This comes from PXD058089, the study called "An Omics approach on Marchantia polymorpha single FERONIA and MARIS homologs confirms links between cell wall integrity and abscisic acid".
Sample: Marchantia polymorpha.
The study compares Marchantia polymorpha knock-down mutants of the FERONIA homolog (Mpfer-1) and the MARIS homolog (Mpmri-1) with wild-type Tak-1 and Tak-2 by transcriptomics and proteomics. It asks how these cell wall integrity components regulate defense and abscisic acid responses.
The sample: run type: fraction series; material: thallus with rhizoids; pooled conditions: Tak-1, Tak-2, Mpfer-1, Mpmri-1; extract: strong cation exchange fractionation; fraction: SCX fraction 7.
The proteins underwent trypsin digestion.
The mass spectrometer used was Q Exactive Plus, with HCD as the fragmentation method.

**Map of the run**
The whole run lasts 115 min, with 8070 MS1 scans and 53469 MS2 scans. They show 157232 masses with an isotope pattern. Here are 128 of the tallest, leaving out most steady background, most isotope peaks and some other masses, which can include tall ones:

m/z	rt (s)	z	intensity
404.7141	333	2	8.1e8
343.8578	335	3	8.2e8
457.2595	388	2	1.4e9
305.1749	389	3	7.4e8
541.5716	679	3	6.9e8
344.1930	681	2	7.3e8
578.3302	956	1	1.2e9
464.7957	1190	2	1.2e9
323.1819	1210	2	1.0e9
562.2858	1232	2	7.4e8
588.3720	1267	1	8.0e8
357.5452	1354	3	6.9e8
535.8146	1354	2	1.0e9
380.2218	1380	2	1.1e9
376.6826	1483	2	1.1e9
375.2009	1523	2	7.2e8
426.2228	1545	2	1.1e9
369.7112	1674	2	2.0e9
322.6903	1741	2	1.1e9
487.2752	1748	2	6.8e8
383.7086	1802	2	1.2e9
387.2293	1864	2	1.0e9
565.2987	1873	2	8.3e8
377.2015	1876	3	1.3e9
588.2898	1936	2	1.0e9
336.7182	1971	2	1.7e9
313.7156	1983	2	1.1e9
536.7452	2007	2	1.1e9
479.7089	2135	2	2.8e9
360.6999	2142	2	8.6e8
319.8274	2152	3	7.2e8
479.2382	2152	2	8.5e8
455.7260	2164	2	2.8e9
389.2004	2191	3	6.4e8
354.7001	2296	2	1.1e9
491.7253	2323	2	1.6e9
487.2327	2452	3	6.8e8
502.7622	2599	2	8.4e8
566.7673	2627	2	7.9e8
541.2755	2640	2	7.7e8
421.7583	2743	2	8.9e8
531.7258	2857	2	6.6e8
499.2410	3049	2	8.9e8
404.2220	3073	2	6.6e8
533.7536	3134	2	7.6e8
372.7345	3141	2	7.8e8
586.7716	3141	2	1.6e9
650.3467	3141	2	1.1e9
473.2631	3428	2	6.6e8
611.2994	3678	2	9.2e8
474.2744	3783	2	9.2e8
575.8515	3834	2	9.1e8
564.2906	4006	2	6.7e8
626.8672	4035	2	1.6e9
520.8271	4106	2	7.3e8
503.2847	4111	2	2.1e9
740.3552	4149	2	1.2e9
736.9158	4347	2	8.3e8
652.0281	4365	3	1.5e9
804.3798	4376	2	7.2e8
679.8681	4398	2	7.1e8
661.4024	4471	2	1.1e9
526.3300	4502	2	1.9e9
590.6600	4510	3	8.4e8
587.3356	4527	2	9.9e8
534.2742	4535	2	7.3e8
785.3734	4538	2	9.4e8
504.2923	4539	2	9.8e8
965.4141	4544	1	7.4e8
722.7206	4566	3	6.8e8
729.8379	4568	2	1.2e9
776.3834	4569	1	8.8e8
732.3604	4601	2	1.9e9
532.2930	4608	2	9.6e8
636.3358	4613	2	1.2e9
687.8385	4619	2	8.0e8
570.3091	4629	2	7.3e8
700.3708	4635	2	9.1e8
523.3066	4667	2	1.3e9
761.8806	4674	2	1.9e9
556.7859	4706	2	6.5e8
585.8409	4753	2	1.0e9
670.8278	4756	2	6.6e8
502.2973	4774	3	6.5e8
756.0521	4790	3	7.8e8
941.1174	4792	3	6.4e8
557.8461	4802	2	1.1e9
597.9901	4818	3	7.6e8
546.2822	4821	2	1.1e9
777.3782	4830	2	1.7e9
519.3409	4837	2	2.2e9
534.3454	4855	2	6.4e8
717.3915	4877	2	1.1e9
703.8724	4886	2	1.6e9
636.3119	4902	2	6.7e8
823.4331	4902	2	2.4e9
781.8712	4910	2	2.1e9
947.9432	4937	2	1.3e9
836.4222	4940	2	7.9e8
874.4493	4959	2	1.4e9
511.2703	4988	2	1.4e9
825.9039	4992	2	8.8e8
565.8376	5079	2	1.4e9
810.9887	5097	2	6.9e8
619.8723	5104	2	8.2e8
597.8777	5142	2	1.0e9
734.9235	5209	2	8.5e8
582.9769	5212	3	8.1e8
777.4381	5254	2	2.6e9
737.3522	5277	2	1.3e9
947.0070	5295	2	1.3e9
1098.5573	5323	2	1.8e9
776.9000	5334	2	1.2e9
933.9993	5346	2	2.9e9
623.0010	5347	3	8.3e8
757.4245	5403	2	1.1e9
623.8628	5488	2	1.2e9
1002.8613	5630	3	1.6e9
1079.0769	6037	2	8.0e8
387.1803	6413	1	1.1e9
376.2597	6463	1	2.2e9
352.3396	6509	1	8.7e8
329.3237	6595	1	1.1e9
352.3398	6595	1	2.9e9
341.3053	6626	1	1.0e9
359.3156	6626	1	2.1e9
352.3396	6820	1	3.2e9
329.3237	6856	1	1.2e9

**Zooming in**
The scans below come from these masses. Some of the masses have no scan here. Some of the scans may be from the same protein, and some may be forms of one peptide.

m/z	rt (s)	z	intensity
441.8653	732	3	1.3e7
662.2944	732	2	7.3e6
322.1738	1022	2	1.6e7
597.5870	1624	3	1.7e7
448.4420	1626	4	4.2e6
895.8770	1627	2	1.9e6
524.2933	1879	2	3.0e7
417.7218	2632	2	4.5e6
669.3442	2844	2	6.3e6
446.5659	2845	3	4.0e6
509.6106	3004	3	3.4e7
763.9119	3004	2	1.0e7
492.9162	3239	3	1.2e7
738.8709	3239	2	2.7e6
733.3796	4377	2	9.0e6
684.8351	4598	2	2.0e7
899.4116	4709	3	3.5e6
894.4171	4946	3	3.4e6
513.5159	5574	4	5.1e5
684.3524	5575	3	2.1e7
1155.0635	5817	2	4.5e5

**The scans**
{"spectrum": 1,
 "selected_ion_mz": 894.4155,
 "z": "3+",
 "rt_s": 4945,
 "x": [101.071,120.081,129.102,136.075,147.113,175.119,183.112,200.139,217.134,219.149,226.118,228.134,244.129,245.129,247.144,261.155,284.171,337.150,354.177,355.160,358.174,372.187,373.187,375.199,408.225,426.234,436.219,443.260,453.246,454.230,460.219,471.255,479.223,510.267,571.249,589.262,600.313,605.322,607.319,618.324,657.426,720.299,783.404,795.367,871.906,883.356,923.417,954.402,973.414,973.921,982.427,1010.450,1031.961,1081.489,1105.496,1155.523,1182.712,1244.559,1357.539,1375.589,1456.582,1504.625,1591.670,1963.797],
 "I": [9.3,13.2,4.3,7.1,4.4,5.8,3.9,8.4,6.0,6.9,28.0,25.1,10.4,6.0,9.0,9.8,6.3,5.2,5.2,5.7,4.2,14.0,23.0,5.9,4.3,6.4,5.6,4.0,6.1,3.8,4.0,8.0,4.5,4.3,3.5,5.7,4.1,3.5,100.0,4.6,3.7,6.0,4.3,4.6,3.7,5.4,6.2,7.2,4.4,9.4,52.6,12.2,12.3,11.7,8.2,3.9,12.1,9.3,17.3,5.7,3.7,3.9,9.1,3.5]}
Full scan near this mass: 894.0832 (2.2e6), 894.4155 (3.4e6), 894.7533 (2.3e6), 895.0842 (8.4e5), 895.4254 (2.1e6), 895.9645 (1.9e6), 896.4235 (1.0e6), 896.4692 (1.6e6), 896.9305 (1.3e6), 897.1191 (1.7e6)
Match: GSVQVFVPFQSEMYASSNDPPEHK isolated at M+1 - very high
Labelled peaks:
607.319	y5
982.427	y17^2
226.118	b3-18
228.134	int VQ
373.187	int PFQ
372.187	b4
120.081	F immonium
1031.961	y18^2
1010.450	y9
1081.489	y10
244.129	b3
973.921	y17-17^2
1244.559	y11
101.071	Q immonium
1591.670	y14
247.144	int VF
200.139	int VQ-28
1105.496	y19^2
471.255	b5
136.075	Y immonium
219.149	int VF-28
284.171	y2
923.417	y8
453.246	b5-18
720.299	int PFQSEM
217.134	int PF-28
245.129	int PF
375.199	int QVF
1375.589	y12
589.262	int PFQSE
355.160	b4-17
354.177	b4-18
618.324	b6
147.113	y1
973.414	y17-18^2
510.267	y4
129.102	y1-18
600.313	b6-18
443.260	a5
460.219	int PFQS
1504.625	y13
454.230	b5-17

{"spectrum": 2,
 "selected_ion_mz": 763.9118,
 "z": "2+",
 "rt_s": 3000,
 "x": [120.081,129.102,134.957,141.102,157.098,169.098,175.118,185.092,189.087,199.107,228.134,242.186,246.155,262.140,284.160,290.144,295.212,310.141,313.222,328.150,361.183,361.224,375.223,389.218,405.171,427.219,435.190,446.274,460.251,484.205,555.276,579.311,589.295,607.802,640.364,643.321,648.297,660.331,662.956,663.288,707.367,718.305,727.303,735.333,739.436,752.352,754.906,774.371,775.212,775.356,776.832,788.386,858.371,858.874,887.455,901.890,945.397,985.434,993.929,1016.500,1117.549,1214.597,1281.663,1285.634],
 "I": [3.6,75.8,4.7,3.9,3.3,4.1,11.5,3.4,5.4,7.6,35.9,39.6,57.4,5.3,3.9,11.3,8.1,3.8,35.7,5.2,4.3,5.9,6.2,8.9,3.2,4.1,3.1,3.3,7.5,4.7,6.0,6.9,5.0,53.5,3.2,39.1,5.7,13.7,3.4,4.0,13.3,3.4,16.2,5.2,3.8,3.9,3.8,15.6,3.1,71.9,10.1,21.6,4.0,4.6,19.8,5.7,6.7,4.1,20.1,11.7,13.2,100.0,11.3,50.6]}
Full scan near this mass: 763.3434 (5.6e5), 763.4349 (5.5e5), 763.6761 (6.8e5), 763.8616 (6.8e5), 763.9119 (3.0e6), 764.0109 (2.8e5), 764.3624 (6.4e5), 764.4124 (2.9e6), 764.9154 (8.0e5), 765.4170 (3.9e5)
Match: LKAPTEVQAEVDAR - very high
Labelled peaks:
1214.597	y11
246.155	y2
607.802	y11^2
1285.634	y12
242.186	b2
643.321	y12^2
228.134	int VQ
313.222	b3
788.386	y7
887.455	y8
660.331	y6
707.367	y13^2
1117.549	y10
1016.500	y9
175.118	y1
1281.663	b12
295.212	b3-18
199.107	int PT
460.251	y4
555.276	int PTEVQ
328.150	int PTE
589.295	y5
361.183	y3
427.219	int PTEV
169.098	int AP
141.102	int AP-28
739.436	b7
310.141	int PTE-18
754.906	parent-18^2
640.364	b6

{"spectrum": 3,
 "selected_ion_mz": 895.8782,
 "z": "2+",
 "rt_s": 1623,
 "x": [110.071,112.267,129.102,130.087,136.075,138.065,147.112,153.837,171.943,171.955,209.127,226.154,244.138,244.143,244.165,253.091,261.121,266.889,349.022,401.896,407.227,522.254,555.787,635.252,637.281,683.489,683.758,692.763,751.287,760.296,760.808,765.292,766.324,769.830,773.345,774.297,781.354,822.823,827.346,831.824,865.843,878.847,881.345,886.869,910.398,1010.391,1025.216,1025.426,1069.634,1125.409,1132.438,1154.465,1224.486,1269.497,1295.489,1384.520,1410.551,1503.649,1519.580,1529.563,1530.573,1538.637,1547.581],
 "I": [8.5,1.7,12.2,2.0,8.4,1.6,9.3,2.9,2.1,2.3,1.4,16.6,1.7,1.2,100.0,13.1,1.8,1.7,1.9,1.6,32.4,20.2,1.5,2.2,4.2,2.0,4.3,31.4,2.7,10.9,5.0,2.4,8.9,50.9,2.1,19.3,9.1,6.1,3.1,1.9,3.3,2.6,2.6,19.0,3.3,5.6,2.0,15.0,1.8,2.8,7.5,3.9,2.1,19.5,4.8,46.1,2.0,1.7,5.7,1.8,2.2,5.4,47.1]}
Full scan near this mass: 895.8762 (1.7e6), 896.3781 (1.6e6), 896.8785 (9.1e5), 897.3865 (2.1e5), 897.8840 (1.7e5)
Match: HDTGRVDEDEDDYPK - very high
Labelled peaks:
244.165	y2
769.830	y13^2
1547.581	b13
1384.520	b12
407.227	y3
692.763	b12^2
522.254	y4
1269.497	b11
774.297	b13^2
886.869	parent-18^2
226.154	y2-18
1025.426	b9
253.091	b2
129.102	y1-18
147.112	y1
781.354	b7
766.324	y6
110.071	H immonium
136.075	Y immonium
822.823	b14^2
1519.580	a13
1010.391	y8
683.758	b12-18^2
637.281	y5
1154.465	b10
910.398	b8
827.346	y14^2
1125.409	y9
881.345	y7
765.292	b13-18^2
1530.573	b13-18 isotope
635.252	b11^2
1224.486	y10
130.087	y1-17
1529.563	b13-18
261.121	int YP

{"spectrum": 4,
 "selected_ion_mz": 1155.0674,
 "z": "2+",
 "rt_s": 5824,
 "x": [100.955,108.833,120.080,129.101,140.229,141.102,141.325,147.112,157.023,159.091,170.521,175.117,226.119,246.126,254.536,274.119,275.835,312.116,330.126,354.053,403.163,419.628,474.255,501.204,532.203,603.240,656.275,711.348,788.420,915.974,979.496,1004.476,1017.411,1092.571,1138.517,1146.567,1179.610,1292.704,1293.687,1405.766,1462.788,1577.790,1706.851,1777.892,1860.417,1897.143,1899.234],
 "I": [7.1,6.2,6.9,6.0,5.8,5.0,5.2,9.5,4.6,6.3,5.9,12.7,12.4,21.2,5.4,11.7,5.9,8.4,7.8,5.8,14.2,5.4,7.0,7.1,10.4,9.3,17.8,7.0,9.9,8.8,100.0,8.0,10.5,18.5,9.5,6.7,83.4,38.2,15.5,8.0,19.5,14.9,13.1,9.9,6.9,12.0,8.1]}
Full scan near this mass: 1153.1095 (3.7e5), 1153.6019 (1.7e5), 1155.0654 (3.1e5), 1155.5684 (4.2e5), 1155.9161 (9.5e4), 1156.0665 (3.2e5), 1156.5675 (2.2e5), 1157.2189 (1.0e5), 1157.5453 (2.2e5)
Match: C(cam)IEEAEDGLISLPLIC(cam)SFSR - high
Labelled peaks:
979.496	y8
1179.610	y10
1292.704	y11
246.126	a2
1462.788	y13
1092.571	y9
656.275	y5
1577.790	y14
403.163	b3
1706.851	y15
175.117	y1
274.119	b2
1017.411	b9
532.203	b4
1777.892	y16
603.240	b5
312.116	int EEA-18
1405.766	y12
330.126	int EEA
120.080	F immonium

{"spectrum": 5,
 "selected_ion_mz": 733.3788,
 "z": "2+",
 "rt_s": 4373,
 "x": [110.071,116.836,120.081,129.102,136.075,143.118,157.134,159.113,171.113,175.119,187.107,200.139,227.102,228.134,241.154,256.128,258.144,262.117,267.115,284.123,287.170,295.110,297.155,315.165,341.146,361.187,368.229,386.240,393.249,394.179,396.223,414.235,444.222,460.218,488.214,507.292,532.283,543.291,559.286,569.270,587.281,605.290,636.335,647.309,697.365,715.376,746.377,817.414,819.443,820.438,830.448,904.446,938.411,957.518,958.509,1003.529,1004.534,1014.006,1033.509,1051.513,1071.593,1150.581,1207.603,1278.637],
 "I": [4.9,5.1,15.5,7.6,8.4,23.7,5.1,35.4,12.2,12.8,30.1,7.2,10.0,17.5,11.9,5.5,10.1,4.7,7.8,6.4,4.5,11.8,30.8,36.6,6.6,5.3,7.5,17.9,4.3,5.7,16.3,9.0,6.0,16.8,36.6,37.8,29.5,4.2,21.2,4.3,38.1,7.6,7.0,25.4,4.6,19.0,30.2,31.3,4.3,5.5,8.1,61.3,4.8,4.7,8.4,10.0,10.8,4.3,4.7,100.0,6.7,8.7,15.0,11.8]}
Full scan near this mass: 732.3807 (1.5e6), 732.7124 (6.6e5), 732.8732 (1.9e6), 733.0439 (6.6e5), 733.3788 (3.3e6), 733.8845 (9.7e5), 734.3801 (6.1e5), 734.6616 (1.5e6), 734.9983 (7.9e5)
Match: SVAGVFSAVDSAQAR isolated at M+1 - very high
Labelled peaks:
1051.513	y10
904.446	y9
315.165	b4
159.113	a2
817.414	y8
297.155	b4-18
746.377	y7
187.107	b2
532.283	y5
647.309	y6
143.118	int VA-28
386.240	a5
228.134	int VAG
396.223	b5-18
120.081	F immonium
1207.603	y12
175.119	y1
171.113	int VA
1278.637	y13
258.144	b3
414.235	b5
1150.581	y11
1033.509	y10-18
287.170	a4
543.291	b6-18

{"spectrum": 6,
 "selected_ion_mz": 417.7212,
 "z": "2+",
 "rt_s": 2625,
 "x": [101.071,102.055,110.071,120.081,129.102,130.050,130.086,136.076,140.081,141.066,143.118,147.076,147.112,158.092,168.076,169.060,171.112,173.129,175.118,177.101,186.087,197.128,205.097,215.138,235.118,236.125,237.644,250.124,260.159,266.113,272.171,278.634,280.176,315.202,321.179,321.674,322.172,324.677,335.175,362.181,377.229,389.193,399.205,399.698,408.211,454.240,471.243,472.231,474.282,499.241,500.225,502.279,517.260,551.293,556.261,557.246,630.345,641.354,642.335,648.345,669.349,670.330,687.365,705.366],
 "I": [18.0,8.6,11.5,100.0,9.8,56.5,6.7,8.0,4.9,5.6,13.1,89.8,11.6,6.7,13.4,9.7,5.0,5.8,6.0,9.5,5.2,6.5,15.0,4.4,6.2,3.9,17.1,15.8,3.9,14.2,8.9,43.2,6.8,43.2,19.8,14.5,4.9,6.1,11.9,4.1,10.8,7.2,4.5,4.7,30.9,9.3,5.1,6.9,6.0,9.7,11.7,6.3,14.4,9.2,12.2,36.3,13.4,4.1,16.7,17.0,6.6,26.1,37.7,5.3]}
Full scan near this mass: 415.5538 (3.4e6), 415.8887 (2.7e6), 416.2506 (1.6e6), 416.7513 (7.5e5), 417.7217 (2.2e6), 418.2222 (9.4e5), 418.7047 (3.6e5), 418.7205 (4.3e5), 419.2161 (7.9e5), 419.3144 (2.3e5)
Match: FGLSDPAK - very high
Labelled peaks:
120.081	F immonium
315.202	y3
687.365	y7
205.097	b2
517.260	y5
630.345	y6
147.112	y1
129.102	y1-18
177.101	a2
130.086	y1-17
669.349	y7-18

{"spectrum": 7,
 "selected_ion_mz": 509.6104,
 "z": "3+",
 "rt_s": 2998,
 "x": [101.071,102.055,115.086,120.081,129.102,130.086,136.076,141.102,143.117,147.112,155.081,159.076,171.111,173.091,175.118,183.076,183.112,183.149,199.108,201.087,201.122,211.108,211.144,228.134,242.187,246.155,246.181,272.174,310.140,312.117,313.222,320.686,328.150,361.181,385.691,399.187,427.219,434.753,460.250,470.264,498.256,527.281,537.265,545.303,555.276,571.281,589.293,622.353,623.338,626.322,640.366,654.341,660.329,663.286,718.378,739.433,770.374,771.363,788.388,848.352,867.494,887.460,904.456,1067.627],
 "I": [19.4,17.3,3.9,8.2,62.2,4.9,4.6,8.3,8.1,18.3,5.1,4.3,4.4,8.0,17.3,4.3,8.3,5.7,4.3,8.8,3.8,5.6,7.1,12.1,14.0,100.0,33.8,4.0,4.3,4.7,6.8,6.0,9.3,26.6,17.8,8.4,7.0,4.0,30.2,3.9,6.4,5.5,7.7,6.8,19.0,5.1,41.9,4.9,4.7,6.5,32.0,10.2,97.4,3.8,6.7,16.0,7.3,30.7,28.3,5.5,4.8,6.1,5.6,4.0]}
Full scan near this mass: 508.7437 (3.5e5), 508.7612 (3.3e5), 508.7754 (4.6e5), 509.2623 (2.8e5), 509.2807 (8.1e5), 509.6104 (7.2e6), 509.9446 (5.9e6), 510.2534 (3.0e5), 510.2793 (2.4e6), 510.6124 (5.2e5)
The same neutral mass as scan 2, at another charge and at about the same time. Recurring here: scan 2's y1, y2, y3, y4, y5, y6, y7 and y8.
Match: LKAPTEVQAEVDAR - very high
Labelled peaks:
246.155	y2
660.329	y6
589.293	y5
640.366	b6
771.363	y7-17
460.250	y4
788.388	y7
361.181	y3
101.071	Q immonium
555.276	int PTEVQ
385.691	y7-18^2
102.055	E immonium
175.118	y1
739.433	b7
242.187	b2
228.134	int VQ
328.150	int PTE
201.087	int AE
399.187	int APTE
173.091	int AE-28
770.374	y7-18
427.219	int PTEV
313.222	b3
887.460	y8
320.686	b6^2
571.281	y5-18
622.353	b6-18
867.494	b8
623.338	b6-17
171.111	int PT-28
183.076	int AE-18
199.108	int PT
310.140	int PTE-18

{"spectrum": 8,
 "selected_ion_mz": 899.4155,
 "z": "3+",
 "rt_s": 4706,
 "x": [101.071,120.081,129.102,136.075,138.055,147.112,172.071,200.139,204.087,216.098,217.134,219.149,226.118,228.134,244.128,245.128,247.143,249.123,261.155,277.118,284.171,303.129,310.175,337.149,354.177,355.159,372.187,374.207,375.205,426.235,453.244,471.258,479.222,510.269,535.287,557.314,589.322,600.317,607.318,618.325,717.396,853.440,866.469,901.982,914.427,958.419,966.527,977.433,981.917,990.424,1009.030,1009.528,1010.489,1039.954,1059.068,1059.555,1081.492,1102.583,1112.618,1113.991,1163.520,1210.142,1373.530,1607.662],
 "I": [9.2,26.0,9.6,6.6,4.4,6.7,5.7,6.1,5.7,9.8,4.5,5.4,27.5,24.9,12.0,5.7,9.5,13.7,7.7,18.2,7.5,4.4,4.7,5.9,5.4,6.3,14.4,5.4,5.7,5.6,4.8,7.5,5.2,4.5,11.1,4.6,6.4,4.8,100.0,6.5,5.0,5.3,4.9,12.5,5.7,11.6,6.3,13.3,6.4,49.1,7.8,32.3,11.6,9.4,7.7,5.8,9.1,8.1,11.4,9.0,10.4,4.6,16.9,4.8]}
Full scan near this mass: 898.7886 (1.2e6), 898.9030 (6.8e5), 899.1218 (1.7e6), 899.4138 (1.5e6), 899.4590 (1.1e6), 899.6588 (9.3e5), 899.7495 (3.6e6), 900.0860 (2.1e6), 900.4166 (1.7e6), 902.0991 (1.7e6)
Match: GSVQVFVPFQSEM(ox)YASSNDPPEHK - high
Labelled peaks:
607.318	y5
990.424	y17^2
226.118	b3-18
120.081	F immonium
228.134	int VQ
372.187	b4
244.128	b3
958.419	y17-64^2
216.098	int QS
129.102	y1-18
247.143	int VF
1039.954	y18^2
101.071	Q immonium
1081.492	y10
284.171	y2
471.258	b5
147.112	y1
136.075	Y immonium
618.325	b6
981.917	y17-17^2
355.159	b4-17
200.139	int VQ-28
245.128	int PF
375.205	int QVF
354.177	b4-18
219.149	int VF-28
717.396	b7
1607.662	y14
600.317	b6-18
453.244	b5-18
510.269	y4
217.134	int PF-28

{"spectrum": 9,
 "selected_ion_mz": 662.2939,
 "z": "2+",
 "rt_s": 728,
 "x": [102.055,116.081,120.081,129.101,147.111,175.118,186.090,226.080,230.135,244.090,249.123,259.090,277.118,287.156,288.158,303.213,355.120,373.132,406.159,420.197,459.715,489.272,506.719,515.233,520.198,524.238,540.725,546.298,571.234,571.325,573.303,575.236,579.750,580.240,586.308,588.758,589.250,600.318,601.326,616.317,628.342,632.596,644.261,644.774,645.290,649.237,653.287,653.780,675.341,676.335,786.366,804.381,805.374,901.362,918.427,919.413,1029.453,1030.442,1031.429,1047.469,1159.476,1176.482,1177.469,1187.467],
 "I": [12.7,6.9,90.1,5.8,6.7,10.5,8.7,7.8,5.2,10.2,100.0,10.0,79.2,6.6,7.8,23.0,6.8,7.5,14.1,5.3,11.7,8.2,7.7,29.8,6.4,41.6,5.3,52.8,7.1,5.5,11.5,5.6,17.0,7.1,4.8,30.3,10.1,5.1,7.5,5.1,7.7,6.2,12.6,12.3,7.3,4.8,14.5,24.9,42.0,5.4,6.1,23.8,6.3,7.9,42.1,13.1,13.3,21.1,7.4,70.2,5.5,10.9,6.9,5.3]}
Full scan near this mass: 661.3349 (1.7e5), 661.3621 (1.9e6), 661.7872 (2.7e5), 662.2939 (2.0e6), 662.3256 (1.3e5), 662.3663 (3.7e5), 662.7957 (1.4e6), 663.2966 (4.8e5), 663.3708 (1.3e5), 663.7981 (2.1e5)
Match: FEENEEGGERK - very high
Labelled peaks:
249.123	a2
120.081	F immonium
277.118	b2
1047.469	y9
546.298	y5
918.427	y8
675.341	y6
524.238	y9^2
588.758	y10^2
515.233	y9-18^2
653.780	parent-17^2
804.381	y7
303.213	y2
1030.442	y9-17
579.750	y10-18^2
653.287	parent-18^2
406.159	b3
1029.453	y9-18
102.055	E immonium
459.715	y8^2
244.090	int EN
259.090	int EE
489.272	y4
226.080	int EN-18
373.132	int EEN
580.240	b10-18^2
1177.469	b10
147.111	y1
520.198	b4
786.366	y7-18
129.101	y1-18
1159.476	b10-18
649.237	b5

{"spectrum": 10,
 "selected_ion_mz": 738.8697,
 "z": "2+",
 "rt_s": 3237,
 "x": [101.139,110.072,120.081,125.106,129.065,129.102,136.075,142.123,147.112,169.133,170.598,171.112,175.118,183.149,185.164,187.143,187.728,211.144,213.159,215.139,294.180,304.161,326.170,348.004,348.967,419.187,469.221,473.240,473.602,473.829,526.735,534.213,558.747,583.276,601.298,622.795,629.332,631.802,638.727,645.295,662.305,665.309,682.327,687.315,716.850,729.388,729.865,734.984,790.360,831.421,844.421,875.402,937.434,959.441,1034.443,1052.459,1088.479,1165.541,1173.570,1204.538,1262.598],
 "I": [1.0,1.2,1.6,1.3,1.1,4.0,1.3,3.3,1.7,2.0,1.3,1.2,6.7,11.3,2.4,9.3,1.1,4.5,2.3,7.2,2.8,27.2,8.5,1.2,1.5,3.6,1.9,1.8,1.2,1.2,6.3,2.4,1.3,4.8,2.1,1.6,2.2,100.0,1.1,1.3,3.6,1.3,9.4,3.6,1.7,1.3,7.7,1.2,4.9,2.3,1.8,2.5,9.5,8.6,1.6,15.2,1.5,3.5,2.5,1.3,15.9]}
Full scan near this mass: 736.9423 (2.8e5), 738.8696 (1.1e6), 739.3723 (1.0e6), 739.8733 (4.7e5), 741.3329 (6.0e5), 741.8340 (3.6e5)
Match: LTPIDFQKDDER - very high
Labelled peaks:
631.802	y10^2
304.161	y2
1262.598	y10
1052.459	y8
183.149	int PI-28
937.434	y7
682.327	y11^2
187.143	a2
326.170	int PID
729.865	parent-18^2
215.139	b2
175.118	y1
526.735	y8^2
790.360	y6
583.276	y9^2
211.144	int PI
419.187	y3
662.305	y5
1165.541	y9
294.180	b3-18
1173.570	b10
534.213	y4
601.298	int PIDFQ
469.221	y7^2
473.240	int PIDF
120.081	F immonium
1034.443	y8-18
622.795	y10-18^2
729.388	int PIDFQK

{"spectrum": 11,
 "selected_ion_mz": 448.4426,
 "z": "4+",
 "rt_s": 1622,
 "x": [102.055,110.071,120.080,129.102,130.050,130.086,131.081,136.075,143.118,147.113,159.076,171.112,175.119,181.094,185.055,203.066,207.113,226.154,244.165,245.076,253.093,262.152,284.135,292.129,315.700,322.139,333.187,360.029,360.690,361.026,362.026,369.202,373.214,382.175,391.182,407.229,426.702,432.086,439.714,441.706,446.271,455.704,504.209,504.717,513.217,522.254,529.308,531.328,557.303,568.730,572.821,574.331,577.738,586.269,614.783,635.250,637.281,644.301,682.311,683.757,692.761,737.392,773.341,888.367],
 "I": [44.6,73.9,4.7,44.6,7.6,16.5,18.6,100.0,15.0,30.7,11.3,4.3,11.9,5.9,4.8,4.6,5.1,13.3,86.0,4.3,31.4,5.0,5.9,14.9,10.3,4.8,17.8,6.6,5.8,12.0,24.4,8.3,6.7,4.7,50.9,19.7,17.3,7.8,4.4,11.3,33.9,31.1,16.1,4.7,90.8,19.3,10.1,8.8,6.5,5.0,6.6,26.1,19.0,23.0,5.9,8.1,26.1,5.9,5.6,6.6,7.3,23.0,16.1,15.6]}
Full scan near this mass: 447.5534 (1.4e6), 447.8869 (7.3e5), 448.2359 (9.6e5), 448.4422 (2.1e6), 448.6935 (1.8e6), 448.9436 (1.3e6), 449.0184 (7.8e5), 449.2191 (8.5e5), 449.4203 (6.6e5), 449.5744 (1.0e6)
The same neutral mass as scan 3, in a different charge state and at about the same time. The peaks in common include scan 3's b2, b11^2, b12^2, y1, y2, y3, y4 and y5.
Match: HDTGRVDEDEDDYPK - very high
Labelled peaks:
136.075	Y immonium
513.217	b9^2
244.165	y2
110.071	H immonium
391.182	b7^2
102.055	E immonium
129.102	y1-18
253.093	b2
455.704	b8^2
147.113	y1
637.281	y5
407.229	y3
522.254	y4
577.738	b10^2
131.081	int TG-28
130.086	y1-17
504.209	b9-18^2
226.154	y2-18
159.076	int TG
635.250	b11^2
692.761	b12^2
683.757	b12-18^2
284.135	b5^2
568.730	b10-18^2
382.175	b7-18^2
245.076	int DE

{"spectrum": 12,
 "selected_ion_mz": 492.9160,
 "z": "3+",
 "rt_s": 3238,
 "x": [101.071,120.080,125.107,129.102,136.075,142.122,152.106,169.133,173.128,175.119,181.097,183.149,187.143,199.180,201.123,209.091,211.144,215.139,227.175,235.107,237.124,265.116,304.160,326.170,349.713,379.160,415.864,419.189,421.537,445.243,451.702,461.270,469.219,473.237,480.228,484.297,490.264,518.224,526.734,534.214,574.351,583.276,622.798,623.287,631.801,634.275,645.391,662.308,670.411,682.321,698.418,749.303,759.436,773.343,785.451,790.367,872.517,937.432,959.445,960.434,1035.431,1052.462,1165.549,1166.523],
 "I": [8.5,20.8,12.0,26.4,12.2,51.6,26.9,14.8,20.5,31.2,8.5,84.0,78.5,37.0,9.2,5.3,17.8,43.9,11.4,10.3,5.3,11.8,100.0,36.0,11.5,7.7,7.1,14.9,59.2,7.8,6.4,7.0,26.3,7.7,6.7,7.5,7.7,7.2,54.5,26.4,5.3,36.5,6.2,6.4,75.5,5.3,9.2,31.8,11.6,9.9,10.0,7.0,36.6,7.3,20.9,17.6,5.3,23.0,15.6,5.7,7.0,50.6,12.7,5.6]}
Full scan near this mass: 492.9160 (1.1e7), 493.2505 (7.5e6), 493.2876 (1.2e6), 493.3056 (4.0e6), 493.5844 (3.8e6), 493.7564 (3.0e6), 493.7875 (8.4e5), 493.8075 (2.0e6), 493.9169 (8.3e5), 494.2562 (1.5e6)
The same neutral mass as scan 10, at another charge and at about the same time. Shared peaks include that scan's y7, y7^2, y8, y8^2, y9, y9^2, y10^2 and y11^2.
Match: LTPIDFQKDDER - very high
Labelled peaks:
304.160	y2
183.149	int PI-28
187.143	a2
631.801	y10^2
421.537	y10^3
526.734	y8^2
1052.462	y8
215.139	b2
583.276	y9^2
326.170	int PID
662.308	y5
175.119	y1
534.214	y4
469.219	y7^2
937.432	y7
120.080	F immonium
211.144	int PI
790.367	y6
419.189	y3
1165.549	y9
682.321	y11^2
101.071	Q immonium
473.237	int PIDF
773.343	y6-17
518.224	y8-17^2
1035.431	y8-17
623.287	y10-17^2
622.798	y10-18^2
Looks chimeric with: LINALTAAAK/2 at m/z 493.31, with b2 227.175, y5 461.270, y6 574.351, y7 645.391, y8 759.436, y9 872.517

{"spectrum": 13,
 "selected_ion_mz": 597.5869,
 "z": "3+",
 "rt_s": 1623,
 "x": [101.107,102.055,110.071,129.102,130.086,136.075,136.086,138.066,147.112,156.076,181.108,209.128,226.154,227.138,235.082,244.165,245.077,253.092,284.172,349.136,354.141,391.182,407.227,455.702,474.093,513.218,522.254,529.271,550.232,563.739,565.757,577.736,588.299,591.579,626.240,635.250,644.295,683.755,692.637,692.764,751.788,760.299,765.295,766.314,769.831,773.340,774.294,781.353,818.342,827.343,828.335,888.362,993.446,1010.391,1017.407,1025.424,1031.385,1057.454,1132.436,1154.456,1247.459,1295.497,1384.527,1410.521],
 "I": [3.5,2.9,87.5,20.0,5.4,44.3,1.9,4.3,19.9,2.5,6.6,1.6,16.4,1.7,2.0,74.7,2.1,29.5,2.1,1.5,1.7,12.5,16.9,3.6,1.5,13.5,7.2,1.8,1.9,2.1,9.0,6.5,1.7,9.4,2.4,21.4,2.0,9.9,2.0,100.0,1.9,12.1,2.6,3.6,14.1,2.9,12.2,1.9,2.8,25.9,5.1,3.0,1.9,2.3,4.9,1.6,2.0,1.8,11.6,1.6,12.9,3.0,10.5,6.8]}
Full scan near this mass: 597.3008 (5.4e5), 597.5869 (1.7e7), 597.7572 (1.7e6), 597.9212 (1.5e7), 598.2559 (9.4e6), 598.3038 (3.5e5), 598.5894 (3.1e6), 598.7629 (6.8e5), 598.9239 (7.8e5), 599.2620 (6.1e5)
The same neutral mass as scan 11, in a different charge state and at about the same time. Recurring here: that scan's b9^2, b10^2, b11^2, b12^2, y1, y2, y3 and y4.
Match: HDTGRVDEDEDDYPK - very high
Labelled peaks:
692.764	b12^2
110.071	H immonium
244.165	y2
136.075	Y immonium
253.092	b2
827.343	y14^2
635.250	b11^2
129.102	y1-18
147.112	y1
407.227	y3
226.154	y2-18
769.831	y13^2
513.218	b9^2
391.182	b7^2
774.294	b13^2
1384.527	b12
683.755	b12-18^2
591.579	parent-18^3
522.254	y4
577.736	b10^2
130.086	y1-17
455.702	b8^2
101.107	K immonium
102.055	E immonium
818.342	y14-18^2
765.295	b13-18^2
626.240	b11-18^2
1010.391	y8
245.077	int DE
235.082	b2-18
550.232	b5-17
781.353	b7
354.141	b3
227.138	y2-17
1025.424	b9
1154.456	b10

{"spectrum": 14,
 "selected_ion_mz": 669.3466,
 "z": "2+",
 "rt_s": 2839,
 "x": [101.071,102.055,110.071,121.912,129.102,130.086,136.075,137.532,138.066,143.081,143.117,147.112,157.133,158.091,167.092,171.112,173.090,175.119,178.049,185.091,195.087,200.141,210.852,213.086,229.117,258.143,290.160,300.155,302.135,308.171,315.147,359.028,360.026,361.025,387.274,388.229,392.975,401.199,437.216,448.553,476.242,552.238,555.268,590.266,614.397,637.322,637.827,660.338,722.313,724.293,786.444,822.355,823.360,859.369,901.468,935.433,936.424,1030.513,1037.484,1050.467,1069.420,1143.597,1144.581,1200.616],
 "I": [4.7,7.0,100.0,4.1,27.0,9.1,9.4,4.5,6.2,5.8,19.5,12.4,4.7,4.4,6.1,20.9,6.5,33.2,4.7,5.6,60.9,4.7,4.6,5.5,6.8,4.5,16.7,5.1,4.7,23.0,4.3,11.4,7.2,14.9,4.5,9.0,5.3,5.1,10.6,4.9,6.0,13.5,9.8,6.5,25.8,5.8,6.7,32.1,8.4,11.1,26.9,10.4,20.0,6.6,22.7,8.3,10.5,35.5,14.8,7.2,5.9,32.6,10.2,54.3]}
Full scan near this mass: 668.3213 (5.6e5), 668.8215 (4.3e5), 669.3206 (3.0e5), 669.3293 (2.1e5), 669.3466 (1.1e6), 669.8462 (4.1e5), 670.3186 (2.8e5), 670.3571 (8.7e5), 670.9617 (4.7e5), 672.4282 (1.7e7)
Match: HGLEDGDQVVLR - very high
Labelled peaks:
110.071	H immonium
195.087	b2
1200.616	y11
1030.513	y9
175.119	y1
1143.597	y10
660.338	parent-18^2
786.444	y7
614.397	y5
308.171	b3
901.468	y8
171.112	int GL
143.117	int GL-28
290.160	b3-18
552.238	b5
724.293	b7
437.216	b4
102.055	E immonium
167.092	a2
300.155	int GLE
101.071	Q immonium
387.274	y3
158.091	y1-17

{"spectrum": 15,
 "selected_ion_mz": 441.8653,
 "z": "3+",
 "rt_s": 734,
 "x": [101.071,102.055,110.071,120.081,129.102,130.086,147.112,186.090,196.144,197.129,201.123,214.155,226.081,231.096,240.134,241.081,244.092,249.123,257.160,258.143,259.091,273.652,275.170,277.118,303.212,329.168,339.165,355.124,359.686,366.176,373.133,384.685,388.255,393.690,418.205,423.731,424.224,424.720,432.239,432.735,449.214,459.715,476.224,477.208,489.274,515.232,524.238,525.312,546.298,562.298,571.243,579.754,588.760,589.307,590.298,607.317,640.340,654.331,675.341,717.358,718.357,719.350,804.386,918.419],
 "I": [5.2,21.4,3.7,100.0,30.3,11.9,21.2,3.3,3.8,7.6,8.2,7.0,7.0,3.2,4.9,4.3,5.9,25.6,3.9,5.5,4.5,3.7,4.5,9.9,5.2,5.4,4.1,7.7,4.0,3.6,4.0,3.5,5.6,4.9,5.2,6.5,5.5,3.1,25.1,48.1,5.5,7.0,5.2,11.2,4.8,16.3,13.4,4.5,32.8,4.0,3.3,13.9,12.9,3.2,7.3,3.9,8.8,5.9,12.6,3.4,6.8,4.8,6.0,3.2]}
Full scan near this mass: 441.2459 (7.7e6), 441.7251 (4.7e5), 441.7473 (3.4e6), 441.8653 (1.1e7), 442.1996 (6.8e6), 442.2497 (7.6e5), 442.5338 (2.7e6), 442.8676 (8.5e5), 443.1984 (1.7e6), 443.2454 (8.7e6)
The same neutral mass as scan 9, at another charge and at about the same time. The peaks in common include that scan's y4, y5, y6, y7, y8, y8^2, y9^2 and y10^2.
Match: FEENEEGGERK - very high
Labelled peaks:
120.081	F immonium
546.298	y5
129.102	y1-18
249.123	a2
102.055	E immonium
147.112	y1
515.232	y9-18^2
579.754	y10-18^2
524.238	y9^2
588.760	y10^2
675.341	y6
130.086	y1-17
277.118	b2
355.124	int EEN-18
459.715	y8^2
226.081	int EN-18
804.386	y7
244.092	int EN
329.168	y6-18^2
303.212	y2
393.690	y7-18^2
489.274	y4
259.091	int EE
241.081	int EE-18
373.133	int EEN
273.652	y5^2
231.096	int EE-28
918.419	y8

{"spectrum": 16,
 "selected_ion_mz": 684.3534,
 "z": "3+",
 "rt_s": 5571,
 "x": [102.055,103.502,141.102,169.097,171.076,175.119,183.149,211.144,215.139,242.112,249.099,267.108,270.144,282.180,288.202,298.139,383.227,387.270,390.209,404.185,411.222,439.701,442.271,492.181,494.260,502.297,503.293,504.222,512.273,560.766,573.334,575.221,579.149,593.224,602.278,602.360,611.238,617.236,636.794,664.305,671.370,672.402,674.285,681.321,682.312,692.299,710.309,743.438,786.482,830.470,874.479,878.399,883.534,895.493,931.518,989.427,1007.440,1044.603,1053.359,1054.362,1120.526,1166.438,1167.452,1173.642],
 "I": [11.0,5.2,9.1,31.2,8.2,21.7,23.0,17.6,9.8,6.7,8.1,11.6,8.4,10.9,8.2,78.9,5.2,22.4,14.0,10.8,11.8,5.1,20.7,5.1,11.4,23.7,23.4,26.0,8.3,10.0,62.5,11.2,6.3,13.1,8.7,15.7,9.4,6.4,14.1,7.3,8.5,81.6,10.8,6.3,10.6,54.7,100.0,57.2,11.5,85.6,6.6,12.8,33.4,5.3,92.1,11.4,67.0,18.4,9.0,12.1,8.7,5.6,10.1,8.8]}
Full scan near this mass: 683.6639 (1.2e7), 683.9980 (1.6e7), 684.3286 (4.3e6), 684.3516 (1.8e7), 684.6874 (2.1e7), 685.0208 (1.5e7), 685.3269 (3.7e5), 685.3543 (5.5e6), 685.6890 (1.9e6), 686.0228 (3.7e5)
Match: EHGADTVPAEITSAVADVLR - very high
Labelled peaks:
710.309	b7
931.518	y9
830.470	y8
672.402	y6
298.139	int PAE
1007.440	b10
573.334	y5
743.438	y7
692.299	b7-18
169.097	int PA
504.222	b10^2
502.297	y4
387.270	y3
175.119	y1
1044.603	y10
593.224	b6-18
878.399	b9
411.222	int PAEI
267.108	b2
989.427	b10-18
102.055	a1
404.185	b8^2
682.312	a7
560.766	b11^2
215.139	int IT
611.238	b6
141.102	int PA-28
1173.642	y11
602.278	b12-18^2
1120.526	b11
671.370	y13^2
512.273	int PAEIT
288.202	y2
249.099	b2-18
681.321	b14-18^2
439.701	b9^2
492.181	b5-18

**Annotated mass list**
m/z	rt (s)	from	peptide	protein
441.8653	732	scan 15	FEENEEGGERK	HTH La-type RNA-binding domain-containing protein (A0AAF6ALK2)
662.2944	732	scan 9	FEENEEGGERK	HTH La-type RNA-binding domain-containing protein (A0AAF6ALK2)
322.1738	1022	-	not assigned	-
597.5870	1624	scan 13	HDTGRVDEDEDDYPK	HTH La-type RNA-binding domain-containing protein (A0AAF6ALK2)
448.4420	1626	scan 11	HDTGRVDEDEDDYPK	HTH La-type RNA-binding domain-containing protein (A0AAF6ALK2)
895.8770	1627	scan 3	HDTGRVDEDEDDYPK	HTH La-type RNA-binding domain-containing protein (A0AAF6ALK2)
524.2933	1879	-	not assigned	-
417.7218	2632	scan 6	FGLSDPAK	Ubiquitin-activating enzyme E1 C-terminal domain-containing protein (A0A176VYH8)
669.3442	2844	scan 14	HGLEDGDQVVLR	Ubiquitin-activating enzyme E1 C-terminal domain-containing protein (A0A176VYH8)
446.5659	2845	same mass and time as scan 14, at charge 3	HGLEDGDQVVLR	Ubiquitin-activating enzyme E1 C-terminal domain-containing protein (A0A176VYH8)
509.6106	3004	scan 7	LKAPTEVQAEVDAR	HTH La-type RNA-binding domain-containing protein (A0AAF6ALK2)
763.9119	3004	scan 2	LKAPTEVQAEVDAR	HTH La-type RNA-binding domain-containing protein (A0AAF6ALK2)
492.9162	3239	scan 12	LTPIDFQKDDER	Ubiquitin-activating enzyme E1 C-terminal domain-containing protein (A0A176VYH8)
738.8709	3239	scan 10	LTPIDFQKDDER	Ubiquitin-activating enzyme E1 C-terminal domain-containing protein (A0A176VYH8)
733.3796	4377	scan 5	SVAGVFSAVDSAQAR isolated at M+1	Ubiquitin-activating enzyme E1 C-terminal domain-containing protein (A0A176VYH8)
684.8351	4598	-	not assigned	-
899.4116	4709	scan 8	GSVQVFVPFQSEM(ox)YASSNDPPEHK	Ubiquitin-activating enzyme E1 C-terminal domain-containing protein (A0A176VYH8)
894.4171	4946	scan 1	GSVQVFVPFQSEMYASSNDPPEHK isolated at M+1	Ubiquitin-activating enzyme E1 C-terminal domain-containing protein (A0A176VYH8)
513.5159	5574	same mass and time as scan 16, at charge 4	EHGADTVPAEITSAVADVLR	HTH La-type RNA-binding domain-containing protein (A0AAF6ALK2)
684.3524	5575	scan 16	EHGADTVPAEITSAVADVLR	HTH La-type RNA-binding domain-containing protein (A0AAF6ALK2)
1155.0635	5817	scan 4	C(cam)IEEAEDGLISLPLIC(cam)SFSR	HTH La-type RNA-binding domain-containing protein (A0AAF6ALK2)

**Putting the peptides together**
- Scans 1, 5, 6, 8, 10, 12 and 14: 5 peptides of Ubiquitin-activating enzyme E1 C-terminal domain-containing protein (AXG93_2036s1040, A0A176VYH8). These scans cover residues 209-220, 285-292, 604-618, 642-665 and 892-903 of its 1105 residues.
- Scans 2, 3, 4, 7, 9, 11, 13, 15 and 16: 5 peptides of HTH La-type RNA-binding domain-containing protein (Mp_1g04820, A0AAF6ALK2). These scans cover residues 36-55, 64-83, 103-116, 213-227 and 407-417 of its 422 residues.